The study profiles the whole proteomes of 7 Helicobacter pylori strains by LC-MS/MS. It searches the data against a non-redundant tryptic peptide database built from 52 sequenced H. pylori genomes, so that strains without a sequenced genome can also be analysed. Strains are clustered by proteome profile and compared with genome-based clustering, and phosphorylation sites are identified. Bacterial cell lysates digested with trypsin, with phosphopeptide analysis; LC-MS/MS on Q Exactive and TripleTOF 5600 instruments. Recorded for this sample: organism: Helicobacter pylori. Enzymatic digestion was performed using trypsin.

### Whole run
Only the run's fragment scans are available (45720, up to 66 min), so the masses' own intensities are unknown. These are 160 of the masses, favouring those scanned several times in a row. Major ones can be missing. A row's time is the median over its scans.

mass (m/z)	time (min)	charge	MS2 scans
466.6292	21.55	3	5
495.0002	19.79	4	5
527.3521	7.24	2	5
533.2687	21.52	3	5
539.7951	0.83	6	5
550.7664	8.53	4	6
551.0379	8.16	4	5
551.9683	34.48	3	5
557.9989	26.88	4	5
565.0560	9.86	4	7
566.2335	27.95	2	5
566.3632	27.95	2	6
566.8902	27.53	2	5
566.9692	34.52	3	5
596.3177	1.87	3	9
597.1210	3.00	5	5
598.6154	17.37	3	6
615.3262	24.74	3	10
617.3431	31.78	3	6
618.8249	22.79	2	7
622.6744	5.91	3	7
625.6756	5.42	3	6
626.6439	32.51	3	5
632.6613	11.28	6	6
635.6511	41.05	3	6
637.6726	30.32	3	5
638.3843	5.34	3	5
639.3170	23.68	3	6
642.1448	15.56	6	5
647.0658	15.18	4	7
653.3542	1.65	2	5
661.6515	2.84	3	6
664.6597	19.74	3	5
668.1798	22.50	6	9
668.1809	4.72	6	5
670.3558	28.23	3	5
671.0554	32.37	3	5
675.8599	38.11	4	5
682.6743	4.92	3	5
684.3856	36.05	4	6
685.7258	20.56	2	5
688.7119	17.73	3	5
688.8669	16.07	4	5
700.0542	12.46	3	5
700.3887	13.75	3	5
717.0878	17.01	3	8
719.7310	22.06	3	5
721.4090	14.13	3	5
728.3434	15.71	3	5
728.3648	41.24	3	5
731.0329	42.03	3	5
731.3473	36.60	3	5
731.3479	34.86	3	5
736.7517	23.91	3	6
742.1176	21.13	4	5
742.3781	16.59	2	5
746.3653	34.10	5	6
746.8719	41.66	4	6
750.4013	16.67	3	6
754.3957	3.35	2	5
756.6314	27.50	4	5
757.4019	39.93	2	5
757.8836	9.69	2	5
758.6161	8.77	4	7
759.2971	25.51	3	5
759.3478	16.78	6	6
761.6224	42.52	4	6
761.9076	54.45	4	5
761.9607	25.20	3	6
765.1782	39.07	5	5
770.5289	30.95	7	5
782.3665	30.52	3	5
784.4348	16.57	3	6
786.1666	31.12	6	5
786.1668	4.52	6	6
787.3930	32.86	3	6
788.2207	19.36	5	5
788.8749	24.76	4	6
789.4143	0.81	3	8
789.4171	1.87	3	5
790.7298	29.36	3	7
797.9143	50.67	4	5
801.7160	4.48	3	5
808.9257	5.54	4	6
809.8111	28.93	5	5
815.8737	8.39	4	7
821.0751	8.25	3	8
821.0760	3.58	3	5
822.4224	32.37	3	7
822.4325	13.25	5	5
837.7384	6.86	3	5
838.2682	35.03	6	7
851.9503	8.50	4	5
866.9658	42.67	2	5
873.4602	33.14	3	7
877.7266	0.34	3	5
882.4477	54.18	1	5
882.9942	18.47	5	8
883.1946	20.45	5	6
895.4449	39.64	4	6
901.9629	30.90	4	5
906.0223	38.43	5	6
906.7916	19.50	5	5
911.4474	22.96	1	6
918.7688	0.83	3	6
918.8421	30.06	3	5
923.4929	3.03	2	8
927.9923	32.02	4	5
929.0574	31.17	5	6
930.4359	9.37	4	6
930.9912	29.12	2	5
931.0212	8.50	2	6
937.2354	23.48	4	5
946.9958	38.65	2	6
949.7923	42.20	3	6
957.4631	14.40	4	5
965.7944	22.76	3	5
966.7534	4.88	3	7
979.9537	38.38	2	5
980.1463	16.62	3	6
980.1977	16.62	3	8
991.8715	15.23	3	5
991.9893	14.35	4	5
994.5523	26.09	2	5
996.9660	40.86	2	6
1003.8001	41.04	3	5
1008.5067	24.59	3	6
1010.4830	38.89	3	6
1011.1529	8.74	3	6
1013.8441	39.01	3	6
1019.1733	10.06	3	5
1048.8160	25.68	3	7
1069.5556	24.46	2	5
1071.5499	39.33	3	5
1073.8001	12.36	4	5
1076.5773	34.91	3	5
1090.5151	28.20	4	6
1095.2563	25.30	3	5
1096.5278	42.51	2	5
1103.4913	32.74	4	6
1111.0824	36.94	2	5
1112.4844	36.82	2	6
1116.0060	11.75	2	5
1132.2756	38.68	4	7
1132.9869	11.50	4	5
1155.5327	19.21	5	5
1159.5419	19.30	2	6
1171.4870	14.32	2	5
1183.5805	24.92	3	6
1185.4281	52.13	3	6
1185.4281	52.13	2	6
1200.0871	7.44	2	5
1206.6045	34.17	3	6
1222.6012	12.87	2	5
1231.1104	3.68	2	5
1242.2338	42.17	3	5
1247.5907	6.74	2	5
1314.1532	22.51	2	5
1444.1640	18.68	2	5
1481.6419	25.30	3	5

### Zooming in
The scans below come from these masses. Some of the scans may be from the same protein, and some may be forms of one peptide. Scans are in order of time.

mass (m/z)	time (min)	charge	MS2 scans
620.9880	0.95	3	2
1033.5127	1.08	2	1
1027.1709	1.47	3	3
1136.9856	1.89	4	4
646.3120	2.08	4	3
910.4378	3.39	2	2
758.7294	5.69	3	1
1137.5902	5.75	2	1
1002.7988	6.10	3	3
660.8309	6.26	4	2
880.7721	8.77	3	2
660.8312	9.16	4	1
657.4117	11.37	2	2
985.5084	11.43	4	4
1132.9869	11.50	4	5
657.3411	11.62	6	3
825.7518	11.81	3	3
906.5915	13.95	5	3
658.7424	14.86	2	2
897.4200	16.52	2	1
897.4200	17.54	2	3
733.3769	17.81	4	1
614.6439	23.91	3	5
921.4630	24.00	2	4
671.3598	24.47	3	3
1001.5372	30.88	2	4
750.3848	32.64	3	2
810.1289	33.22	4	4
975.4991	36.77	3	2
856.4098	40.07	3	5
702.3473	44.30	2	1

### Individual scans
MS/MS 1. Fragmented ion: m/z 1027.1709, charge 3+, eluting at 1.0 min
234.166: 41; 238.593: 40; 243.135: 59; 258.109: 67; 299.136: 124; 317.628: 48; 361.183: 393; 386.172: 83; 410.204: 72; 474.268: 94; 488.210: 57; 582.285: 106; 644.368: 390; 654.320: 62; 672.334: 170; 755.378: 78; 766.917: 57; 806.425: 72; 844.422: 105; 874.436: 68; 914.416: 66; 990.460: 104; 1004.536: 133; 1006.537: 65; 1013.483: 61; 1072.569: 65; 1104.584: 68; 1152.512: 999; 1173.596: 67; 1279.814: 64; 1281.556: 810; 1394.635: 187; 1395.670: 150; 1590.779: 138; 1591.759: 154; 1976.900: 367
Marked peaks: 243.135 (int(IE)) | 258.109 (b2) | 299.136 (int(SPN)) | 361.183 (y3) | 410.204 (b4-H2O) | 474.268 (y4) | 644.368 (y6) | 654.320 (b6-H2O) | 672.334 (b6) | 755.378 (b7-H2O) | 844.422 (b8) | 874.436 (y8) | 1104.584 (b10) | 1152.512 (y10) | 1173.596 (b11-H2O) | 1281.556 (y11) | 1394.635 (y12) | 1590.779 (y14)
Best candidate: EQLGMLTAFISPNSPVIEYDDDGLIGER
Probability: 70%
Competing matches: EQLGMLATFISPNSPVIEYDDDGLIGER, probability 20%
Different peptides fit this precursor.

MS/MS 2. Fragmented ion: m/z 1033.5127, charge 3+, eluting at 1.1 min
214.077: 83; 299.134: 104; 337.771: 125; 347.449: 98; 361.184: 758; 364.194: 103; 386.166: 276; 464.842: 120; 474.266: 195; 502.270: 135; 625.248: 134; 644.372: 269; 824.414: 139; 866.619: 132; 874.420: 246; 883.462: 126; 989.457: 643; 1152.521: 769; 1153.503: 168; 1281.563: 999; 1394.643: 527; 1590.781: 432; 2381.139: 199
Marked peaks: 299.134 (int(SPN)) | 361.184 (y3) | 386.166 (int(SPNS)) | 474.266 (y4) | 644.372 (y6) | 874.420 (y8) | 989.457 (y9) | 1152.521 (y10) | 1281.563 (y11) | 1394.643 (y12) | 1590.781 (y14)
Best candidate: EQLGM(ox)LTAFISPNSPVIEYDDDGLIGER via the M+3 peak
Probability: 65%
Competing matches: EQLGM(ox)LATFISPNSPVIEYDDDGLIGER via the M+3 peak, probability 20%; something else, probability 15%
Different peptides fit this precursor.

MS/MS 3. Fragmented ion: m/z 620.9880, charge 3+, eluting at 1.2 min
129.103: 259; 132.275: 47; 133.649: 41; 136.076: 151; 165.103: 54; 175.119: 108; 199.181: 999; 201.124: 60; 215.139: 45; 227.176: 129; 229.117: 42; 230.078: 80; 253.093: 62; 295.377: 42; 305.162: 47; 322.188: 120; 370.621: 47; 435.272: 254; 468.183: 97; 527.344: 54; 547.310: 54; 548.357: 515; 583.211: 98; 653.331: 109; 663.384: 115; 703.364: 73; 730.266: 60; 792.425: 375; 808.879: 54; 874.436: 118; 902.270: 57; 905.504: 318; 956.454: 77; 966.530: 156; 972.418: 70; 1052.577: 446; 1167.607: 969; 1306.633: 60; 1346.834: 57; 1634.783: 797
Marked peaks: 175.119 (y1) | 199.181 (a2) | 201.124 (int(DL-CO)) | 227.176 (b2) | 229.117 (int(DL)) | 230.078 (int(NN(deam))) | 253.093 (int(HD)) | 305.162 (y2-NH3) | 322.188 (y2) | 435.272 (y3) | 468.183 (int(NN(deam)TH)) | 548.357 (y4) | 663.384 (y5) | 703.364 (y11(2+)) | 792.425 (y6) | 874.436 (y14(2+)) | 905.504 (y7) | 956.454 (b8) | 1052.577 (y8) | 1167.607 (y9) | 1634.783 (y13)
Best candidate: LLNN(deam)THDFLEDLIFR
Probability: 50%
Competing matches: LLN(deam)NTHDFLEDLIFR, probability 45%
These differ only in where the modification sits.

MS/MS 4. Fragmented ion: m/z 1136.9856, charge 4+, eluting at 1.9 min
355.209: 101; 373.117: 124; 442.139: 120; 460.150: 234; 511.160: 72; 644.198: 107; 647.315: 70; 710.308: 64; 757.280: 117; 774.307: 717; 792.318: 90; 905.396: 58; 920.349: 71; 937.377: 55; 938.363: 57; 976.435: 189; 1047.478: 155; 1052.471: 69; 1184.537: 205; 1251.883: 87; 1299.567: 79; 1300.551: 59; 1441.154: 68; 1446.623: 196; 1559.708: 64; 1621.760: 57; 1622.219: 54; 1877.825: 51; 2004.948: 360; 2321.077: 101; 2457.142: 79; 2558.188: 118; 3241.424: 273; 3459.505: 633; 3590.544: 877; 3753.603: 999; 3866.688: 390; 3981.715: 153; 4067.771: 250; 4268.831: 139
Marked peaks: 355.209 (y3) | 373.117 (b3-H2O) | 460.150 (b4-H2O) | 647.315 (y5) | 774.307 (b7-H2O) | 792.318 (b7) | 905.396 (y7) | 937.377 (b8-H2O) | 938.363 (b8-NH3) | 976.435 (y8) | 1047.478 (y9) | 1184.537 (y10) | 1251.883 (y32(3+)) | 1299.567 (y11) | 1441.154 (y25(2+)) | 1446.623 (y12) | 1559.708 (y13) | 2004.948 (y18) | 2457.142 (y22) | 2558.188 (y23) | 3241.424 (y28) | 3459.505 (y30) | 3590.544 (y31) | 3753.603 (y32) | 3866.688 (y33) | 4067.771 (y35) | 4268.831 (y37)
Best candidate: EM(ox)NSSNLYMSMSSWC(cam)YTHSLDGAGLFLFDHAAEEYEHAK
Probability: 99%

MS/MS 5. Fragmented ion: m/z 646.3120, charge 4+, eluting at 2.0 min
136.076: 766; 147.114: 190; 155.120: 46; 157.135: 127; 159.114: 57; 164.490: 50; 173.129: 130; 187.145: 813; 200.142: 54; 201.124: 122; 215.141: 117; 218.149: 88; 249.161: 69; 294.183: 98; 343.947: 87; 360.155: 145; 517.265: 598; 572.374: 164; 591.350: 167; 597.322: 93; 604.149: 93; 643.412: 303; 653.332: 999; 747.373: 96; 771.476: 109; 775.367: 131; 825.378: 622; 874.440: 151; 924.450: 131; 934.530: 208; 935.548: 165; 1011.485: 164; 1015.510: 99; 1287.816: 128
Marked peaks: 136.076 (imm(Y)) | 147.114 (y1) | 294.183 (y2) | 517.265 (y9(2+)) | 591.350 (y5) | 1015.510 (y9-H2O)
Best candidate: DALNGIMDYLQESVGTHM(ox)PSIFK
Probability: 60%
Competing matches: something else, probability 40%
Another precursor seems to contribute: TLIDATLSLSVGDPFDFK (3+), giving 215.141 (b2) | 653.332 (y5) | 825.378 (y7) | 924.450 (y8) | 1011.485 (y9)

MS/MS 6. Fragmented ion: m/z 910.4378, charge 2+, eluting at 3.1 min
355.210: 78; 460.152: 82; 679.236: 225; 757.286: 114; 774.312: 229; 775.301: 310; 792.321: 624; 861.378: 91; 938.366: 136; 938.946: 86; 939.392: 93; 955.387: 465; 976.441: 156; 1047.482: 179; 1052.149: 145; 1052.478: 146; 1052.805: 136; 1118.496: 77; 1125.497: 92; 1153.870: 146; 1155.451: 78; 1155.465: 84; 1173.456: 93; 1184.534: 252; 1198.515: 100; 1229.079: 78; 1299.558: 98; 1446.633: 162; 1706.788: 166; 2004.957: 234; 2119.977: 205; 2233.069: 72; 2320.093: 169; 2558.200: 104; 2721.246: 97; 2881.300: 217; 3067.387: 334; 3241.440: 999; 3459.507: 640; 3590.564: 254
Relative to scan 4, the neutral mass is about 2725.05 Da lighter. Recurring here: that scan's y3, y8, y9, y10, y11 and y12.
Marked peaks: 355.210 (y3) | 976.441 (y8) | 1047.482 (y9) | 1184.534 (y10) | 1299.558 (y11) | 1446.633 (y12) | 1706.788 (y14)
Best candidate: LFLFDHAAEEYEHAK
Probability: 90%

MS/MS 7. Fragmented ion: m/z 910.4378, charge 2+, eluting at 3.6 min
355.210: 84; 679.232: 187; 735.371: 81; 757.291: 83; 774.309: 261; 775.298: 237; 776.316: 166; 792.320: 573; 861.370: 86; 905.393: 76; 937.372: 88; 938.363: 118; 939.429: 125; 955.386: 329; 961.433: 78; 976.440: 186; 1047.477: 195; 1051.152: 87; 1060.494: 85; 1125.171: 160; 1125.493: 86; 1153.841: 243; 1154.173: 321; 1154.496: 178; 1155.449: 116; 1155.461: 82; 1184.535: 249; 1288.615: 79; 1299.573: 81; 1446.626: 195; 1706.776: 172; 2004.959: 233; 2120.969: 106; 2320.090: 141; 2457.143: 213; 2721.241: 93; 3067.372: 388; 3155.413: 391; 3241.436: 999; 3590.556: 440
The same precursor as scan 6. The peaks in common include that scan's y3, y8, y9, y10, y11, y12 and y14.
Marked peaks: 355.210 (y3) | 905.393 (y7) | 976.440 (y8) | 1047.477 (y9) | 1184.535 (y10) | 1299.573 (y11) | 1446.626 (y12) | 1706.776 (y14)
Best candidate: LFLFDHAAEEYEHAK
Probability: 99%

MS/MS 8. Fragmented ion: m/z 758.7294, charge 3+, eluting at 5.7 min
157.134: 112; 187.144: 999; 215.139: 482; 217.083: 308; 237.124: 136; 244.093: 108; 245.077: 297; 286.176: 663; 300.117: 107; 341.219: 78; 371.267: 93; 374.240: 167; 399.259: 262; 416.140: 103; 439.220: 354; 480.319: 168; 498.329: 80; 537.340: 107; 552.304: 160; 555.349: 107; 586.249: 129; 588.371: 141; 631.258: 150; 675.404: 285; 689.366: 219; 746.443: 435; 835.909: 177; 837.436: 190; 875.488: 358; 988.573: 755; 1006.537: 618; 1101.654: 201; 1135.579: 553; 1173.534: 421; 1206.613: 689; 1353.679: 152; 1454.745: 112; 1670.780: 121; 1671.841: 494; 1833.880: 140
Marked peaks: 187.144 (int(TI-CO)) | 215.139 (int(TI)) | 217.083 (a2) | 245.077 (b2) | 286.176 (y5-NH3(2+)) | 341.219 (int(NLI)) | 374.240 (y3) | 588.371 (y5) | 631.258 (b6) | 675.404 (y6) | 746.443 (y7) | 875.488 (y8) | 988.573 (y9) | 1101.654 (y10) | 1173.534 (b11)
Best candidate: DELSDAIDSNLILEASTINIK
Probability: 90%

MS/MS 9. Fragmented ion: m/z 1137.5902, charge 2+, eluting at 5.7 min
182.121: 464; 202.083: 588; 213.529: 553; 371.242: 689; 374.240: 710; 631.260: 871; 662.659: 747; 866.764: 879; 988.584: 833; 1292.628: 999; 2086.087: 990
The same neutral mass as scan 8, at another charge and at about the same time. The peaks in common include that scan's b6, y3 and y9.
Marked peaks: 374.240 (y3) | 631.260 (b6) | 988.584 (y9)
Best candidate: DELSDAIDSNLILEASTINIK
Probability: 60%
Competing matches: something else, probability 40%

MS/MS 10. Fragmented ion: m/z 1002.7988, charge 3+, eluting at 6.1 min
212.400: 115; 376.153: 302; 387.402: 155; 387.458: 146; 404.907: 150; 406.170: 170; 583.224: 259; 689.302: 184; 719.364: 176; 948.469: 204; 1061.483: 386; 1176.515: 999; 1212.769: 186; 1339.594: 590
Marked peaks: 376.153 (b3) | 719.364 (y6) | 1061.483 (y9) | 1176.515 (y10) | 1339.594 (y11)
Best candidate: DLM(ox)LQNQIFSFVSQYDNNNQDESLK
Probability: 60%
Competing matches: something else, probability 40%

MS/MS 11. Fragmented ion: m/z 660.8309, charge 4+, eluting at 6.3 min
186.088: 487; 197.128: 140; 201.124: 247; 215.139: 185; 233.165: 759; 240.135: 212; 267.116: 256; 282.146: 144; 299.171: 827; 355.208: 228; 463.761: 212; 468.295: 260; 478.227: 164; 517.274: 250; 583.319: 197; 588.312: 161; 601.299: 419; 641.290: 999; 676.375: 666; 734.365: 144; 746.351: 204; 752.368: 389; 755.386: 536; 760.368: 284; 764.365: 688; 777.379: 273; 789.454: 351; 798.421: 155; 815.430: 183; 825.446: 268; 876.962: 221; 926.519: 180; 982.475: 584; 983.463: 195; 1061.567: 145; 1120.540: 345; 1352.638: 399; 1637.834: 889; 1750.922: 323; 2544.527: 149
Marked peaks: 186.088 (b2) | 282.146 (b3-NH3) | 299.171 (b3) | 463.761 (y8(2+)) | 676.375 (y6) | 752.368 (y20(3+)) | 755.386 (y13(2+)) | 789.454 (y7) | 926.519 (y8) | 1637.834 (y14) | 1750.922 (y15)
Best candidate: NALSDGANM(ox)LKPDELEHLVADMLK
Probability: 90%

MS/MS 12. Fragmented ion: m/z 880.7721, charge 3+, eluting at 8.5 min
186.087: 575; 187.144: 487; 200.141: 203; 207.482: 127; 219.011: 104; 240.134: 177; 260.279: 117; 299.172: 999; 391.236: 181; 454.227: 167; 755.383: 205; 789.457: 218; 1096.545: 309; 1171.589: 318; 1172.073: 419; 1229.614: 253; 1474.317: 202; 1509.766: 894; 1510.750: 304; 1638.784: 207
The same neutral mass as scan 11, at another charge, but 2 min later. Shared peaks include that scan's b2, b3, y7 and y13(2+).
Marked peaks: 186.087 (b2) | 299.172 (b3) | 391.236 (y3) | 755.383 (y13(2+)) | 789.457 (y7) | 1171.589 (y21(2+)) | 1509.766 (y13)
Best candidate: NALSDGANM(ox)LKPDELEHLVADMLK
Probability: 60%
Competing matches: something else, probability 40%

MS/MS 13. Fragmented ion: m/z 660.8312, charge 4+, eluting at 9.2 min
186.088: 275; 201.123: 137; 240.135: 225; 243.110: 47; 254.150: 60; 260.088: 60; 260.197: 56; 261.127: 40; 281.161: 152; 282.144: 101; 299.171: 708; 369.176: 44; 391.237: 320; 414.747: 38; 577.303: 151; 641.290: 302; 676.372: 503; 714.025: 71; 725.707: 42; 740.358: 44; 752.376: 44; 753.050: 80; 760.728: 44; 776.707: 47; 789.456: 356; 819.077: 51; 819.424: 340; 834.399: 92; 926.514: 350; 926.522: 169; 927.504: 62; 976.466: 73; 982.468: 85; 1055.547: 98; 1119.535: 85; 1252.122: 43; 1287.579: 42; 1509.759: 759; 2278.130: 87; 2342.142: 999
The same precursor as scan 11, but 3 min later. Shared peaks include that scan's b2, b3, y6, y7, y8 and y20(3+).
Marked peaks: 186.088 (b2) | 201.123 (int(LS)) | 243.110 (int(GAN)) | 260.088 (int(SDG)) | 260.197 (y2) | 261.127 (int(M(ox)L)) | 281.161 (b3-H2O) | 282.144 (b3-NH3) | 299.171 (b3) | 369.176 (b4-NH3) | 391.237 (y3) | 577.303 (y5) | 676.372 (y6) | 714.025 (y19(3+)) | 752.376 (y20(3+)) | 789.456 (y7) | 819.077 (y22(3+)) | 819.424 (y14(2+)) | 926.514 (y8) | 1055.547 (y9) | 1119.535 (y20-NH3(2+)) | 1509.759 (y13) | 2278.130 (y21-CH4SO) | 2342.142 (y21)
Best candidate: NALSDGANM(ox)LKPDELEHLVADMLK
Probability: 99%

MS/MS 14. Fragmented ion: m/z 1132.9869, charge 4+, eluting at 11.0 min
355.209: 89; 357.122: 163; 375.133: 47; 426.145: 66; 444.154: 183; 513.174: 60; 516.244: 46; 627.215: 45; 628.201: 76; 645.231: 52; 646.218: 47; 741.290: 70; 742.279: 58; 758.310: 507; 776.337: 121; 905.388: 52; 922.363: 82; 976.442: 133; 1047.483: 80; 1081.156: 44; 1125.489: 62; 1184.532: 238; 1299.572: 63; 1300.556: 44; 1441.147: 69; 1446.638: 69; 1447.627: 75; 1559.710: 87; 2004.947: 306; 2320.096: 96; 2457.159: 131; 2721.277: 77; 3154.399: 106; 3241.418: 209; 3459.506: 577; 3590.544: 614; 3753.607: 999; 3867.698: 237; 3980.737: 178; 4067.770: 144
Compared with scan 4, the neutral mass is about 15.99 Da lighter. Recurring here: scan 4's y13, y18, y22, y25(2+), y28, y30, y31 and y35. Moved by the same mass: that scan's b7 to 776.337.
Marked peaks: 355.209 (y3) | 357.122 (b3-H2O) | 375.133 (b3) | 444.154 (b4-H2O) | 645.231 (b6-H2O) | 646.218 (b6-NH3) | 758.310 (b7-H2O) | 776.337 (b7) | 905.388 (y7) | 922.363 (b8-NH3) | 976.442 (y8) | 1047.483 (y9) | 1081.156 (y28(3+)) | 1184.532 (y10) | 1299.572 (y11) | 1441.147 (y25(2+)) | 1446.638 (y12) | 1559.710 (y13) | 2004.947 (y18) | 2320.096 (y21) | 2457.159 (y22) | 2721.277 (y24) | 3154.399 (y27) | 3241.418 (y28) | 3459.506 (y30) | 3590.544 (y31) | 3753.607 (b33) | 3980.737 (y34) | 4067.770 (y35)
Best candidate: EMNSSNLYMSMSSWC(cam)YTHSLDGAGLFLFDHAAEEYEHAK
Probability: 99%

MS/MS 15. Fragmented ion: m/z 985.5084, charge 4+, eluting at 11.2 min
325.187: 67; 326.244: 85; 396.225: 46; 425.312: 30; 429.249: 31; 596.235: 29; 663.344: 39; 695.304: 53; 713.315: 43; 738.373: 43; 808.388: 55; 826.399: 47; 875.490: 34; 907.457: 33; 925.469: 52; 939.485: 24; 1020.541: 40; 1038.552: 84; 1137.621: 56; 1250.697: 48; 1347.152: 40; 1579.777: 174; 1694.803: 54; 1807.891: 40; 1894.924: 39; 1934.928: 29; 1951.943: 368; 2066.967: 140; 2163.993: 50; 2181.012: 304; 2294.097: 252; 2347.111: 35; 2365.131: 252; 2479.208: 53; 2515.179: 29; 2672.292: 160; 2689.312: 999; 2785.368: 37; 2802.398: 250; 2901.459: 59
Marked peaks: 325.187 (int(LPN)) | 326.244 (b3) | 396.225 (int(PNLA)) | 425.312 (b4) | 663.344 (y5) | 875.490 (b8) | 939.485 (y7-NH3) | 1020.541 (b9-H2O) | 1038.552 (b9) | 1137.621 (b10) | 1250.697 (b11) | 1579.777 (y12) | 1694.803 (y13) | 1807.891 (y14) | 1894.924 (y15) | 1934.928 (y16-NH3) | 1951.943 (y16) | 2066.967 (y17) | 2163.993 (y18-NH3) | 2181.012 (y18) | 2294.097 (y19) | 2347.111 (y20-H2O) | 2365.131 (y20) | 2672.292 (y23-NH3) | 2689.312 (y23) | 2785.368 (y24-NH3) | 2802.398 (y24) | 2901.459 (y25)
Best candidate: LVIVSFTDYVLPNLALNDGSLDANYFQHRPYLDR
Probability: 90%

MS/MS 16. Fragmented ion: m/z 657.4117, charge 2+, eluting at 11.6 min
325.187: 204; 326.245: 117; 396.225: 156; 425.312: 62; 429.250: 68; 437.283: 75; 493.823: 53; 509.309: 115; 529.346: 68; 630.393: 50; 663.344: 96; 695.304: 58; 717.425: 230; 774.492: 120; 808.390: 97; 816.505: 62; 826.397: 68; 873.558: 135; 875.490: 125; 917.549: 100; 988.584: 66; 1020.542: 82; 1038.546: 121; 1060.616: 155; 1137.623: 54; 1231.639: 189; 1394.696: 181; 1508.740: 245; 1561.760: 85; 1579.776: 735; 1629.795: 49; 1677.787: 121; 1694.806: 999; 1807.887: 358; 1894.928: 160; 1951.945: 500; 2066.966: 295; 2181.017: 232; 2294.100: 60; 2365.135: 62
Marked peaks: 326.245 (b3) | 529.346 (y5) | 630.393 (y6) | 717.425 (y7) | 816.505 (y8) | 917.549 (y9) | 988.584 (y10)
Best candidate: IVLATVSTAVIAR
Probability: 90%

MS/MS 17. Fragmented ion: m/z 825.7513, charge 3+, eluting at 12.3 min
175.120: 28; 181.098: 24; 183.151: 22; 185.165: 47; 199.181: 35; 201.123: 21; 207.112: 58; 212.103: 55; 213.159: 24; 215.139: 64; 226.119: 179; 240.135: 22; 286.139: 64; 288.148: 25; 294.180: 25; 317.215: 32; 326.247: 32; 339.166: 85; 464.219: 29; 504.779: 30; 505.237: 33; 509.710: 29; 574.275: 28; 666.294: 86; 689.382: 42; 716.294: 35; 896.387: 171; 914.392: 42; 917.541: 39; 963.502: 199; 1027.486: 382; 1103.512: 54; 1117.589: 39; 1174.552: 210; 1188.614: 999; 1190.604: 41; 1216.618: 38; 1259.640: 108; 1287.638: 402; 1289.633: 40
Marked peaks: 215.139 (int(TL)) | 226.119 (int(PQ)) | 464.219 (y4) | 505.237 (b9-H2O(2+)) | 666.294 (y6) | 716.294 (b6) | 896.387 (b8-H2O) | 914.392 (b8) | 963.502 (y9) | 1027.486 (b9) | 1174.552 (b10) | 1188.614 (y11) | 1259.640 (a11) | 1287.638 (b11)
Best candidate: RDNDNTPTLFLPQIALMAMGEK
Probability: 90%

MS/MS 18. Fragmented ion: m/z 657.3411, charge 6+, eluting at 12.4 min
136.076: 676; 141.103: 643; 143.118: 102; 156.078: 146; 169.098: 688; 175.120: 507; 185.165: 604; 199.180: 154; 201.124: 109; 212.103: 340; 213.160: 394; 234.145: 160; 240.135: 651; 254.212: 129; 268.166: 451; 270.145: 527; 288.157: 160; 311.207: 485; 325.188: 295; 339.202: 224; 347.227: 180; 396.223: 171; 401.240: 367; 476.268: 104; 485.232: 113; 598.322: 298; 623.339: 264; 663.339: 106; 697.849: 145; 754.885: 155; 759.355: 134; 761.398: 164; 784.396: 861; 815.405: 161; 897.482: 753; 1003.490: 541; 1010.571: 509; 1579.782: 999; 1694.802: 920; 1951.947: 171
Same neutral mass as scan 15, in a different charge state. The peaks in common include scan 15's y5, y12, y13 and y16.
Marked peaks: 136.076 (imm(Y)) | 175.120 (y1) | 185.165 (a2) | 213.160 (b2) | 325.188 (int(LPN)) | 396.223 (int(PNLA)) | 663.339 (y5) | 697.849 (y10(2+)) | 754.885 (y11(2+)) | 1579.782 (y12) | 1694.802 (y13) | 1951.947 (y16)
Best candidate: LVIVSFTDYVLPNLALNDGSLDANYFQHRPYLDR
Probability: 60%
Competing matches: something else, probability 40%

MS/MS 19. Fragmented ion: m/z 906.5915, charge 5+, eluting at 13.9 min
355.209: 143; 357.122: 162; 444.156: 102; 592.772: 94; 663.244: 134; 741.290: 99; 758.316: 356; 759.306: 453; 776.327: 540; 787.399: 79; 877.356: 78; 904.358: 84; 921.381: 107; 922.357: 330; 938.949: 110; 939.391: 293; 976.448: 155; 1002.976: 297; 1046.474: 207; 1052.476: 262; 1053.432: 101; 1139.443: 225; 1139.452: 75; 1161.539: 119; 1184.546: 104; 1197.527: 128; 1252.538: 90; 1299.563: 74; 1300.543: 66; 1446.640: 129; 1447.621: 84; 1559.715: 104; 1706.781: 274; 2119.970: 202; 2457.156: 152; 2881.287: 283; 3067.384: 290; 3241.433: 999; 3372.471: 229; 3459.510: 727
The same neutral mass as scan 14, in a different charge state, but 3 min later. Recurring here: that scan's y8, y10, y11, y12, y13, y22, y28 and y30.
Marked peaks: 355.209 (y3) | 357.122 (b3-H2O) | 444.156 (b4-H2O) | 592.772 (y10(2+)) | 663.244 (b6) | 758.316 (b7-H2O) | 759.306 (b7-NH3) | 776.327 (b7) | 921.381 (b8-H2O) | 922.357 (b8-NH3) | 938.949 (y16(2+)) | 939.391 (b8) | 976.448 (y8) | 1002.976 (y18(2+)) | 1139.452 (b10-H2O) | 1184.546 (y10) | 1197.527 (y31(3+)) | 1299.563 (y11) | 1446.640 (y12) | 1559.715 (y13) | 1706.781 (y14) | 2119.970 (y19) | 2457.156 (y22) | 2881.287 (y25) | 3067.384 (y26) | 3241.433 (y28) | 3372.471 (y29) | 3459.510 (y30)
Best candidate: EMNSSNLYMSMSSWC(cam)YTHSLDGAGLFLFDHAAEEYEHAK
Probability: 99%

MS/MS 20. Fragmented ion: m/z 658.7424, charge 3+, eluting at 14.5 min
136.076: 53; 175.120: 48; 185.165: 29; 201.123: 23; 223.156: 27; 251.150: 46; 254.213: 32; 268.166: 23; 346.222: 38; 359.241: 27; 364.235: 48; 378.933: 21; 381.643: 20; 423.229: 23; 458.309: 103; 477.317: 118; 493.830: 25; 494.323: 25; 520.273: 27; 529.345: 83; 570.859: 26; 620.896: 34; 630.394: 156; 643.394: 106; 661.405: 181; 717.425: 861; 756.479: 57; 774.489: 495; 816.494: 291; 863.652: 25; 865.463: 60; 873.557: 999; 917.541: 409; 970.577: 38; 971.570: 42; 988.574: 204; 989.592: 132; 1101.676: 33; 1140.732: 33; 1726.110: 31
Compared with scan 16, the neutral mass is about 660.40 Da heavier. Recurring here: scan 16's y5, y6, y7, y8, y9 and y10.
Marked peaks: 175.120 (y1) | 201.123 (int(SI)) | 223.156 (a2) | 251.150 (b2) | 346.222 (b3-H2O) | 359.241 (y3) | 364.235 (b3) | 458.309 (y4) | 477.317 (b4) | 493.830 (b9(2+)) | 529.345 (y5) | 570.859 (b11-H2O(2+)) | 630.394 (y6) | 643.394 (b6-H2O) | 661.405 (b6) | 717.425 (y7) | 756.479 (b7-H2O) | 774.489 (b7) | 816.494 (y8) | 873.557 (b8) | 917.541 (y9) | 970.577 (y10-H2O) | 988.574 (y10) | 1101.676 (y11)
Best candidate: HLILPSIVLATVSTAVIAR
Probability: 99%

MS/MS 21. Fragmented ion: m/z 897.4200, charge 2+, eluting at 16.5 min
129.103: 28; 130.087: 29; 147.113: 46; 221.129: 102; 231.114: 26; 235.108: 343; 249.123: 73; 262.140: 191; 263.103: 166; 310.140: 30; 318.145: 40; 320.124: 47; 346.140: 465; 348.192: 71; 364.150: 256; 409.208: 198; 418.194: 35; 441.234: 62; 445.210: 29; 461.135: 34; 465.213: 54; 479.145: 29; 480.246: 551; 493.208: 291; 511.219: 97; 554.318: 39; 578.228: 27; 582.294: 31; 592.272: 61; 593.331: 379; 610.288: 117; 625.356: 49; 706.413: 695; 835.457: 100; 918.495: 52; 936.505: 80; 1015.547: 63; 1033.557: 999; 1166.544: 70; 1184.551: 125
Marked peaks: 129.103 (y1-H2O) | 130.087 (y1-NH3) | 147.113 (y1) | 221.129 (int(FT-CO)) | 231.114 (int(FT-H2O)) | 235.108 (a2) | 249.123 (int(FT)) | 262.140 (y2) | 263.103 (b2) | 346.140 (b3-H2O) | 348.192 (int(TFV)) | 364.150 (b3) | 409.208 (y3) | 441.234 (int(PTEI)) | 479.145 (int(C(triox)PTE)) | 480.246 (y4) | 493.208 (b4-H2O) | 511.219 (b4) | 554.318 (int(PTEII)) | 582.294 (a5) | 592.272 (b5-H2O) | 593.331 (y5) | 610.288 (b5) | 625.356 (int(PTEIIA)) | 706.413 (y6) | 835.457 (y7) | 918.495 (y8-H2O) | 936.505 (y8) | 1015.547 (y9-H2O) | 1033.557 (y9) | 1166.544 (y10-H2O) | 1184.551 (y10)
Best candidate: DFTFVC(triox)PTEIIAFDK
Probability: 90%

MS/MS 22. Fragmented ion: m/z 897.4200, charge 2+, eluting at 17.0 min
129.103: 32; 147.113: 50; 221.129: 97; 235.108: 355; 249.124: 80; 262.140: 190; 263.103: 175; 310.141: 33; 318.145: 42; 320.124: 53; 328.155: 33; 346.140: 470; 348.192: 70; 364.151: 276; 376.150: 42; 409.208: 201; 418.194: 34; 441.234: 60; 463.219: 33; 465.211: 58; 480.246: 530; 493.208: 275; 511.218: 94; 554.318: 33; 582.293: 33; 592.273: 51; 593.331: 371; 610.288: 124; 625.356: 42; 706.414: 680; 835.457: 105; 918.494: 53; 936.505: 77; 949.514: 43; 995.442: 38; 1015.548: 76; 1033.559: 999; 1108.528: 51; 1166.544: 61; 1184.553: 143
Same precursor as scan 21. Recurring here: that scan's y3, y4, y5, y6, y7, y8, y9 and y10.
Marked peaks: 129.103 (y1-H2O) | 147.113 (y1) | 221.129 (int(FT-CO)) | 235.108 (a2) | 249.124 (int(FT)) | 262.140 (y2) | 263.103 (b2) | 346.140 (b3-H2O) | 348.192 (int(TFV)) | 364.151 (b3) | 409.208 (y3) | 441.234 (int(PTEI)) | 463.219 (y4-NH3) | 480.246 (y4) | 493.208 (b4-H2O) | 511.218 (b4) | 554.318 (int(PTEII)) | 582.293 (a5) | 592.273 (b5-H2O) | 593.331 (y5) | 610.288 (b5) | 625.356 (int(PTEIIA)) | 706.414 (y6) | 835.457 (y7) | 918.494 (y8-H2O) | 936.505 (y8) | 1015.548 (y9-H2O) | 1033.559 (y9) | 1166.544 (y10-H2O) | 1184.553 (y10)
Best candidate: DFTFVC(triox)PTEIIAFDK
Probability: 90%

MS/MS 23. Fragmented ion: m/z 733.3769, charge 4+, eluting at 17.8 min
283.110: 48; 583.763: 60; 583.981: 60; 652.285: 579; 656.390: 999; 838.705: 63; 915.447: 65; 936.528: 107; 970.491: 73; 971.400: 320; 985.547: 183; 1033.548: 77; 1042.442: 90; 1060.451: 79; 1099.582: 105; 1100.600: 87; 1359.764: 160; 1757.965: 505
Marked peaks: 652.285 (b5) | 656.390 (y5) | 971.400 (b8-H2O) | 985.547 (y8) | 1042.442 (b9-H2O) | 1060.451 (b9) | 1099.582 (y9) | 1757.965 (y15)
Best candidate: HDWVNYSSAIGLEVFLNTLDPHFKK
Probability: 90%

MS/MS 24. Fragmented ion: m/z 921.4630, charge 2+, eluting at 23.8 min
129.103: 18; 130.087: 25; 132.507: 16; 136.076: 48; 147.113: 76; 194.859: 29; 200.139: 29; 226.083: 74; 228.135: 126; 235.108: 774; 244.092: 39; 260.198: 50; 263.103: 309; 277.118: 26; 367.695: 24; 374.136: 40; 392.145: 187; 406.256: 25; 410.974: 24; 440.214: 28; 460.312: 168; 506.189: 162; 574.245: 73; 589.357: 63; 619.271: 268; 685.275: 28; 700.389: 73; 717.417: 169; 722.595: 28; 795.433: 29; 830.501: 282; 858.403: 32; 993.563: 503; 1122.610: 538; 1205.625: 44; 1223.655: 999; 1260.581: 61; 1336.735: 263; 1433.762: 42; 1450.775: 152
Marked peaks: 129.103 (y1-H2O) | 130.087 (y1-NH3) | 136.076 (imm(Y)) | 147.113 (y1) | 200.139 (int(NL-CO)) | 226.083 (int(EN-H2O)) | 228.135 (int(NL)) | 235.108 (a2) | 244.092 (int(EN)) | 260.198 (y2) | 263.103 (b2) | 277.118 (int(FE)) | 374.136 (b3-H2O) | 392.145 (b3) | 460.312 (y4) | 506.189 (b4) | 589.357 (y5) | 619.271 (b5) | 700.389 (y6-NH3) | 717.417 (y6) | 830.501 (y7) | 993.563 (y8) | 1122.610 (y9) | 1223.655 (y10) | 1336.735 (y11) | 1433.762 (y12-NH3) | 1450.775 (y12)
Best candidate: DFENLTEYLQESLLK
Probability: 99%

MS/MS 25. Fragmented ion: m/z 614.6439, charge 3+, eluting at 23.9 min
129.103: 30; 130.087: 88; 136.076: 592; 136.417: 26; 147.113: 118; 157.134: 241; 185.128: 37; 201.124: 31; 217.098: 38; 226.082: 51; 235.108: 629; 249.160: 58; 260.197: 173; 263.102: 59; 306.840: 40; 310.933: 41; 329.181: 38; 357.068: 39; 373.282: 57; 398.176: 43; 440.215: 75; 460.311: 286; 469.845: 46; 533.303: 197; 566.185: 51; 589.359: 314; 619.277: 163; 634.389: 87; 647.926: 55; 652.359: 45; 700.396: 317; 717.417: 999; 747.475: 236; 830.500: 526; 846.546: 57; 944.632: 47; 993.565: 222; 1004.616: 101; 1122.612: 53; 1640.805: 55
The same neutral mass as scan 24, at another charge and at about the same time. Recurring here: scan 24's y1, y2, y4, y5, y6, y7, y8 and y9.
Marked peaks: 129.103 (y1-H2O) | 130.087 (y1-NH3) | 136.076 (imm(Y)) | 147.113 (y1) | 201.124 (int(SL)) | 235.108 (a2) | 260.197 (y2) | 263.102 (b2) | 329.181 (int(NLT)) | 373.282 (y3) | 460.311 (y4) | 589.359 (y5) | 619.277 (b5) | 700.396 (y6-NH3) | 717.417 (y6) | 830.500 (y7) | 993.565 (y8) | 1122.612 (y9)
Best candidate: DFENLTEYLQESLLK
Probability: 99%

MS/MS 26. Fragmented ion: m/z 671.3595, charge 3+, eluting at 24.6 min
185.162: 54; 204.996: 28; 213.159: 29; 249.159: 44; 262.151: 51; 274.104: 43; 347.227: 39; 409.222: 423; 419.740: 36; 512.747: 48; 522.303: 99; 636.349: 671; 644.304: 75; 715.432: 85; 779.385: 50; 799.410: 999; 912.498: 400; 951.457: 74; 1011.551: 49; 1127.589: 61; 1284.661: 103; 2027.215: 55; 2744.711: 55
Marked peaks: 185.162 (a2) | 213.159 (b2) | 409.222 (y3) | 522.303 (y4) | 636.349 (y5)
Best candidate: LVM(ox)QKLENEFKNLSFR
Probability: 90%
Another precursor seems to contribute: STQNNVGLYTYGVGTDVLYNIFSR (4+), giving 262.151 (y2) | 644.304 (b6) | 799.410 (y6) | 912.498 (y7) | 1284.661 (y11)

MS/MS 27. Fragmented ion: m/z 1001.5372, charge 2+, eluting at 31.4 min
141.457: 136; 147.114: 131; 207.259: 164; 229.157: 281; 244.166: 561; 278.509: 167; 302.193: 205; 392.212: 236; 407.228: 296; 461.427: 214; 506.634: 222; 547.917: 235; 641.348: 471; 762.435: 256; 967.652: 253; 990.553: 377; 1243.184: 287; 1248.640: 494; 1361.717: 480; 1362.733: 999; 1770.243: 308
Marked peaks: 147.114 (y1) | 244.166 (y2) | 407.228 (y3) | 641.348 (b6) | 762.435 (y6) | 990.553 (y8) | 1248.640 (y10) | 1361.717 (y11)
Best candidate: GVLEEILEEEVIIEYPK
Probability: 90%

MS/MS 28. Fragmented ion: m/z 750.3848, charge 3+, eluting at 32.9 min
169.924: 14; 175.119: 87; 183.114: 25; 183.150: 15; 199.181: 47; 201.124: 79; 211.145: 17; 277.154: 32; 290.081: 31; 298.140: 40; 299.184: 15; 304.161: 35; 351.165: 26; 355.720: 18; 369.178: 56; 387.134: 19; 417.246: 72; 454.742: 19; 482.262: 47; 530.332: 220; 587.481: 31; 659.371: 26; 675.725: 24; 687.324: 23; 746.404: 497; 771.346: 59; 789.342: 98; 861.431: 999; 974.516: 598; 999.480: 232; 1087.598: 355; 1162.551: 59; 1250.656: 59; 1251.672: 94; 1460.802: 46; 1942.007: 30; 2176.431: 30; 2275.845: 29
Marked peaks: 175.119 (y1) | 183.150 (int(PL-CO)) | 201.124 (a2) | 211.145 (int(PL)) | 277.154 (int(LY)) | 290.081 (int(C(cam)E)) | 298.140 (b3-H2O) | 304.161 (y2) | 369.178 (b4-H2O) | 387.134 (int(C(cam)EP)) | 417.246 (y3) | 482.262 (b5-H2O) | 530.332 (y4) | 659.371 (y5) | 746.404 (y6) | 789.342 (b7) | 861.431 (y7) | 974.516 (y8) | 999.480 (b9) | 1087.598 (y9) | 1162.551 (b10) | 1250.656 (y10) | 1460.802 (y12)
Best candidate: EVSAIC(cam)EPLYLIDSELLER
Probability: 50%
Competing matches: EVSALC(cam)EPLYLIDSELLER, probability 50%
I/L variants: identical fragment masses.

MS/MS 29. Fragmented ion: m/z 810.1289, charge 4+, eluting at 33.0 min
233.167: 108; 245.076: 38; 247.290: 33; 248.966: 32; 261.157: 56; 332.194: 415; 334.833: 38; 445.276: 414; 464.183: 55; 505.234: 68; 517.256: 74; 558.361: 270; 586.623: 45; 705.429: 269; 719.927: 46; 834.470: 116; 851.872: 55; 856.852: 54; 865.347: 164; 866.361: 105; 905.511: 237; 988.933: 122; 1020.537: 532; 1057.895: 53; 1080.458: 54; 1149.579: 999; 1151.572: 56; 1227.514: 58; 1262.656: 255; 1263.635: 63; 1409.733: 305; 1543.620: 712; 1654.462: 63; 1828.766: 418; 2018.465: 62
Marked peaks: 233.167 (int(FL-CO)) | 245.076 (int(ED)) | 261.157 (int(FL)) | 332.194 (y3) | 445.276 (y4) | 558.361 (y5) | 705.429 (y6) | 834.470 (y7) | 865.347 (b15(2+)) | 905.511 (y8) | 1020.537 (y9) | 1080.458 (b10) | 1149.579 (y10) | 1227.514 (b11) | 1262.656 (y11) | 1409.733 (y12) | 1543.620 (b14) | 1828.766 (b16)
Best candidate: GGHTEHFQGEFSNDWVFLEDAEFILNAK
Probability: 99%

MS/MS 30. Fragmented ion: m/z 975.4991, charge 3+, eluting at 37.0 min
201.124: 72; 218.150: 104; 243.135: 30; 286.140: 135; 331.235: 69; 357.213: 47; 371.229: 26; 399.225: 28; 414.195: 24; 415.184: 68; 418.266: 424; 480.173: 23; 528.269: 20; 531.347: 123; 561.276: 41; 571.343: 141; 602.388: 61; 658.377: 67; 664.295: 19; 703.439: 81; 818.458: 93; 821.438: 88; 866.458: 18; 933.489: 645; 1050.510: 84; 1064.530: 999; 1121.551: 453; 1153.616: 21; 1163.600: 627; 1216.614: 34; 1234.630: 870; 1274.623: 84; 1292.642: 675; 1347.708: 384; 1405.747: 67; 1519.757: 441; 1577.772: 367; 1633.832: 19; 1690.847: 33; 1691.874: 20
Marked peaks: 201.124 (y2-NH3) | 218.150 (y2) | 243.135 (int(IE)) | 286.140 (int(IGD)) | 331.235 (y3) | 357.213 (b3) | 399.225 (int(LIGD)) | 414.195 (int(NDAL)) | 415.184 (int(GDIE)) | 418.266 (y4) | 480.173 (int(SYND)) | 531.347 (y5) | 561.276 (b10(2+)) | 571.343 (b5) | 602.388 (y6) | 658.377 (b6) | 703.439 (y7) | 818.458 (y8) | 821.438 (b7) | 933.489 (y9) | 1050.510 (b9) | 1064.530 (y10) | 1121.551 (b10) | 1163.600 (y11) | 1216.614 (b11-H2O) | 1234.630 (b11) | 1274.623 (y12-H2O) | 1292.642 (y12) | 1347.708 (b12) | 1519.757 (b14) | 1577.772 (y15) | 1690.847 (y16)
Best candidate: KLDTLSYNDALIGDIEVMDDTAISLAK
Probability: 99%

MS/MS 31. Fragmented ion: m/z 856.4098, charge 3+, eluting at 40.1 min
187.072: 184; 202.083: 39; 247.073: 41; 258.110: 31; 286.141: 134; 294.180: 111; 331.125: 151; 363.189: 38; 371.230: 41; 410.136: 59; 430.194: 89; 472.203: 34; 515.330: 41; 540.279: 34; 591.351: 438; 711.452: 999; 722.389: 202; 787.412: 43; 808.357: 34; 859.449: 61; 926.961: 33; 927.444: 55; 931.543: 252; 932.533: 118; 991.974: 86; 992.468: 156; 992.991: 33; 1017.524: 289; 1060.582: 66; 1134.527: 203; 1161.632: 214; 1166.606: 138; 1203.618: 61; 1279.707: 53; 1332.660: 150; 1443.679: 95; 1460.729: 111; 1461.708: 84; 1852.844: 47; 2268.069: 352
Marked peaks: 187.072 (b2) | 247.073 (int(MD)) | 258.110 (int(QE)) | 286.141 (int(LN(deam)G)) | 294.180 (y2) | 410.136 (int(MDY)) | 472.203 (b5) | 591.351 (y5) | 722.389 (y6) | 787.412 (y14(2+)) | 859.449 (y7) | 991.974 (y17(2+)) | 992.468 (y17(2+)+i) | 1017.524 (y9) | 1134.527 (y20(2+)) | 1203.618 (y11) | 1332.660 (y12) | 1443.679 (y13-NH3) | 1460.729 (y13) | 2268.069 (y20)
Best candidate: DALN(deam)GIMDYLQESVGTHMPSIFK
Probability: 99%

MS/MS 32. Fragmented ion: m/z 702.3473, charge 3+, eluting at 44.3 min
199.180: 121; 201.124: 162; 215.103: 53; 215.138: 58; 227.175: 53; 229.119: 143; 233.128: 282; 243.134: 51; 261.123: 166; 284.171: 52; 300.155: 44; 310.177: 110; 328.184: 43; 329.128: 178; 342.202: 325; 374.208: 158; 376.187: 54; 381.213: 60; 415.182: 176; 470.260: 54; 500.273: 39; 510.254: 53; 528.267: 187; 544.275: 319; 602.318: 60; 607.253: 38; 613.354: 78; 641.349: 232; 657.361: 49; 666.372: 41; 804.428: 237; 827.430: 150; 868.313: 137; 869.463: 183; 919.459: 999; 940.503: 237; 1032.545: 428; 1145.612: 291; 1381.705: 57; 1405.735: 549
Marked peaks: 201.124 (a2) | 229.119 (b2) | 300.155 (b3) | 415.182 (b4) | 500.273 (a5) | 510.254 (b5-H2O) | 528.267 (b5) | 613.354 (a6) | 641.349 (b6)
Best candidate: LDADIIEAIEENENFEIK
Probability: 75%
Competing matches: something else, probability 25%
Another precursor seems to contribute: LGEDIILDAIC(cam)SVPYLIDFIYAYK (4+), giving 310.177 (y2) | 381.213 (y3) | 544.275 (y4) | 657.361 (y5) | 804.428 (y6) | 869.463 (b8) | 919.459 (y7) | 940.503 (b9) | 1032.545 (y8) | 1405.735 (y11)

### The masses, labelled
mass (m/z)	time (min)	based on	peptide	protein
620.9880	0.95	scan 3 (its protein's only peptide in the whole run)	LLNN(deam)THDFLEDLIFR (site uncertain)	Cag pathogenicity island protein (Q75XP2) (rests on one peptide)
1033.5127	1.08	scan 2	EQLGM(ox)LTAFISPNSPVIEYDDDGLIGER via the M+3 peak (uncertain)	IS701 family transposase (A0AAW8XCX4), if the peptide is right
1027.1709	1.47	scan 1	EQLGMLTAFISPNSPVIEYDDDGLIGER (uncertain)	IS701 family transposase (A0AAW8XCX4), if the peptide is right
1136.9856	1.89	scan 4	EM(ox)NSSNLYMSMSSWC(cam)YTHSLDGAGLFLFDHAAEEYEHAK	Ferritin (A0A0J8H1R0)
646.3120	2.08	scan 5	DALNGIMDYLQESVGTHM(ox)PSIFK (uncertain)	tlpA, if the peptide is right
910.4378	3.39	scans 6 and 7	LFLFDHAAEEYEHAK	Ferritin (A0A0J8H1R0)
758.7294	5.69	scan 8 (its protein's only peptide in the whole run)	DELSDAIDSNLILEASTINIK	a variant or close relative of DUF342 domain-containing protein (A0A7K1P1X4) (rests on one peptide)
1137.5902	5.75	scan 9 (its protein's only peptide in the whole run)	DELSDAIDSNLILEASTINIK (uncertain)	a variant or close relative of DUF342 domain-containing protein (A0A7K1P1X4), if the peptide is right (rests on one peptide)
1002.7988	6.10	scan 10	DLM(ox)LQNQIFSFVSQYDNNNQDESLK (uncertain)	IS701 family transposase (A0AAW8XCX4), if the peptide is right
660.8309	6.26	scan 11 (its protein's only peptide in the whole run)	NALSDGANM(ox)LKPDELEHLVADMLK	kdsA (rests on one peptide)
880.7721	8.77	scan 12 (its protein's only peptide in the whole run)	NALSDGANM(ox)LKPDELEHLVADMLK (uncertain)	kdsA, if the peptide is right (rests on one peptide)
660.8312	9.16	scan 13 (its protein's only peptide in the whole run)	NALSDGANM(ox)LKPDELEHLVADMLK	kdsA (rests on one peptide)
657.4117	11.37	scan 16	IVLATVSTAVIAR	dppB
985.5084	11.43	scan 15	LVIVSFTDYVLPNLALNDGSLDANYFQHRPYLDR	Lipoprotein (A0ABD7CEP2)
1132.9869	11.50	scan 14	EMNSSNLYMSMSSWC(cam)YTHSLDGAGLFLFDHAAEEYEHAK	Ferritin (A0A0J8H1R0)
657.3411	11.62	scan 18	LVIVSFTDYVLPNLALNDGSLDANYFQHRPYLDR (uncertain)	Lipoprotein (A0ABD7CEP2), if the peptide is right
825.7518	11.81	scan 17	RDNDNTPTLFLPQIALMAMGEK	DUF5644 domain-containing protein (A0A7K1NYY0)
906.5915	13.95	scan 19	EMNSSNLYMSMSSWC(cam)YTHSLDGAGLFLFDHAAEEYEHAK	Ferritin (A0A0J8H1R0)
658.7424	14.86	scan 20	HLILPSIVLATVSTAVIAR	dppB
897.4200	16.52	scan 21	DFTFVC(triox)PTEIIAFDK	26 kDa antigen (Q93SI8)
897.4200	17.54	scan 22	DFTFVC(triox)PTEIIAFDK	26 kDa antigen (Q93SI8)
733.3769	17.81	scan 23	HDWVNYSSAIGLEVFLNTLDPHFKK	IS701 family transposase (A0AAW8XCX4)
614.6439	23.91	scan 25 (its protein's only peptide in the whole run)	DFENLTEYLQESLLK	a variant or close relative of gmhB (rests on one peptide)
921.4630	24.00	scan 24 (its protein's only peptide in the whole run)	DFENLTEYLQESLLK	a variant or close relative of gmhB (rests on one peptide)
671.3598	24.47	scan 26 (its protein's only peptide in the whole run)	LVM(ox)QKLENEFKNLSFR	Restriction endonuclease (A0A496J997) (rests on one peptide)
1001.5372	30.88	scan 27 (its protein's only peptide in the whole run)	GVLEEILEEEVIIEYPK	a variant or close relative of argS (rests on one peptide)
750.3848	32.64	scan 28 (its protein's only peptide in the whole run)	EVSAIC(cam)EPLYLIDSELLER (I or L uncertain)	pdxA (rests on one peptide)
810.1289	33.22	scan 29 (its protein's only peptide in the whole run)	GGHTEHFQGEFSNDWVFLEDAEFILNAK	hydroxymethylpyrimidine kinase (A0A238GVG5) (rests on one peptide)
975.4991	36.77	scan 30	KLDTLSYNDALIGDIEVMDDTAISLAK	pyrH
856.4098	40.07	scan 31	DALN(deam)GIMDYLQESVGTHMPSIFK	tlpA
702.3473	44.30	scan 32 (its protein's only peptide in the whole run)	LDADIIEAIEENENFEIK (uncertain)	Dihydrolipoamide acetyltransferase (A0AB37V1T5), if the peptide is right (rests on one peptide)

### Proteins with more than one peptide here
- Scans 4, 6, 7, 14 and 19: 2 peptides of Ferritin (BB432_03025, A0A0J8H1R0). These scans cover residues 17-55 of its 167 residues.
- Scans 16 and 20: 2 peptides of Dipeptide ABC transporter permease DppB (dppB, A0A1Q2TS62). These scans cover residues 200-218 of its 334 residues.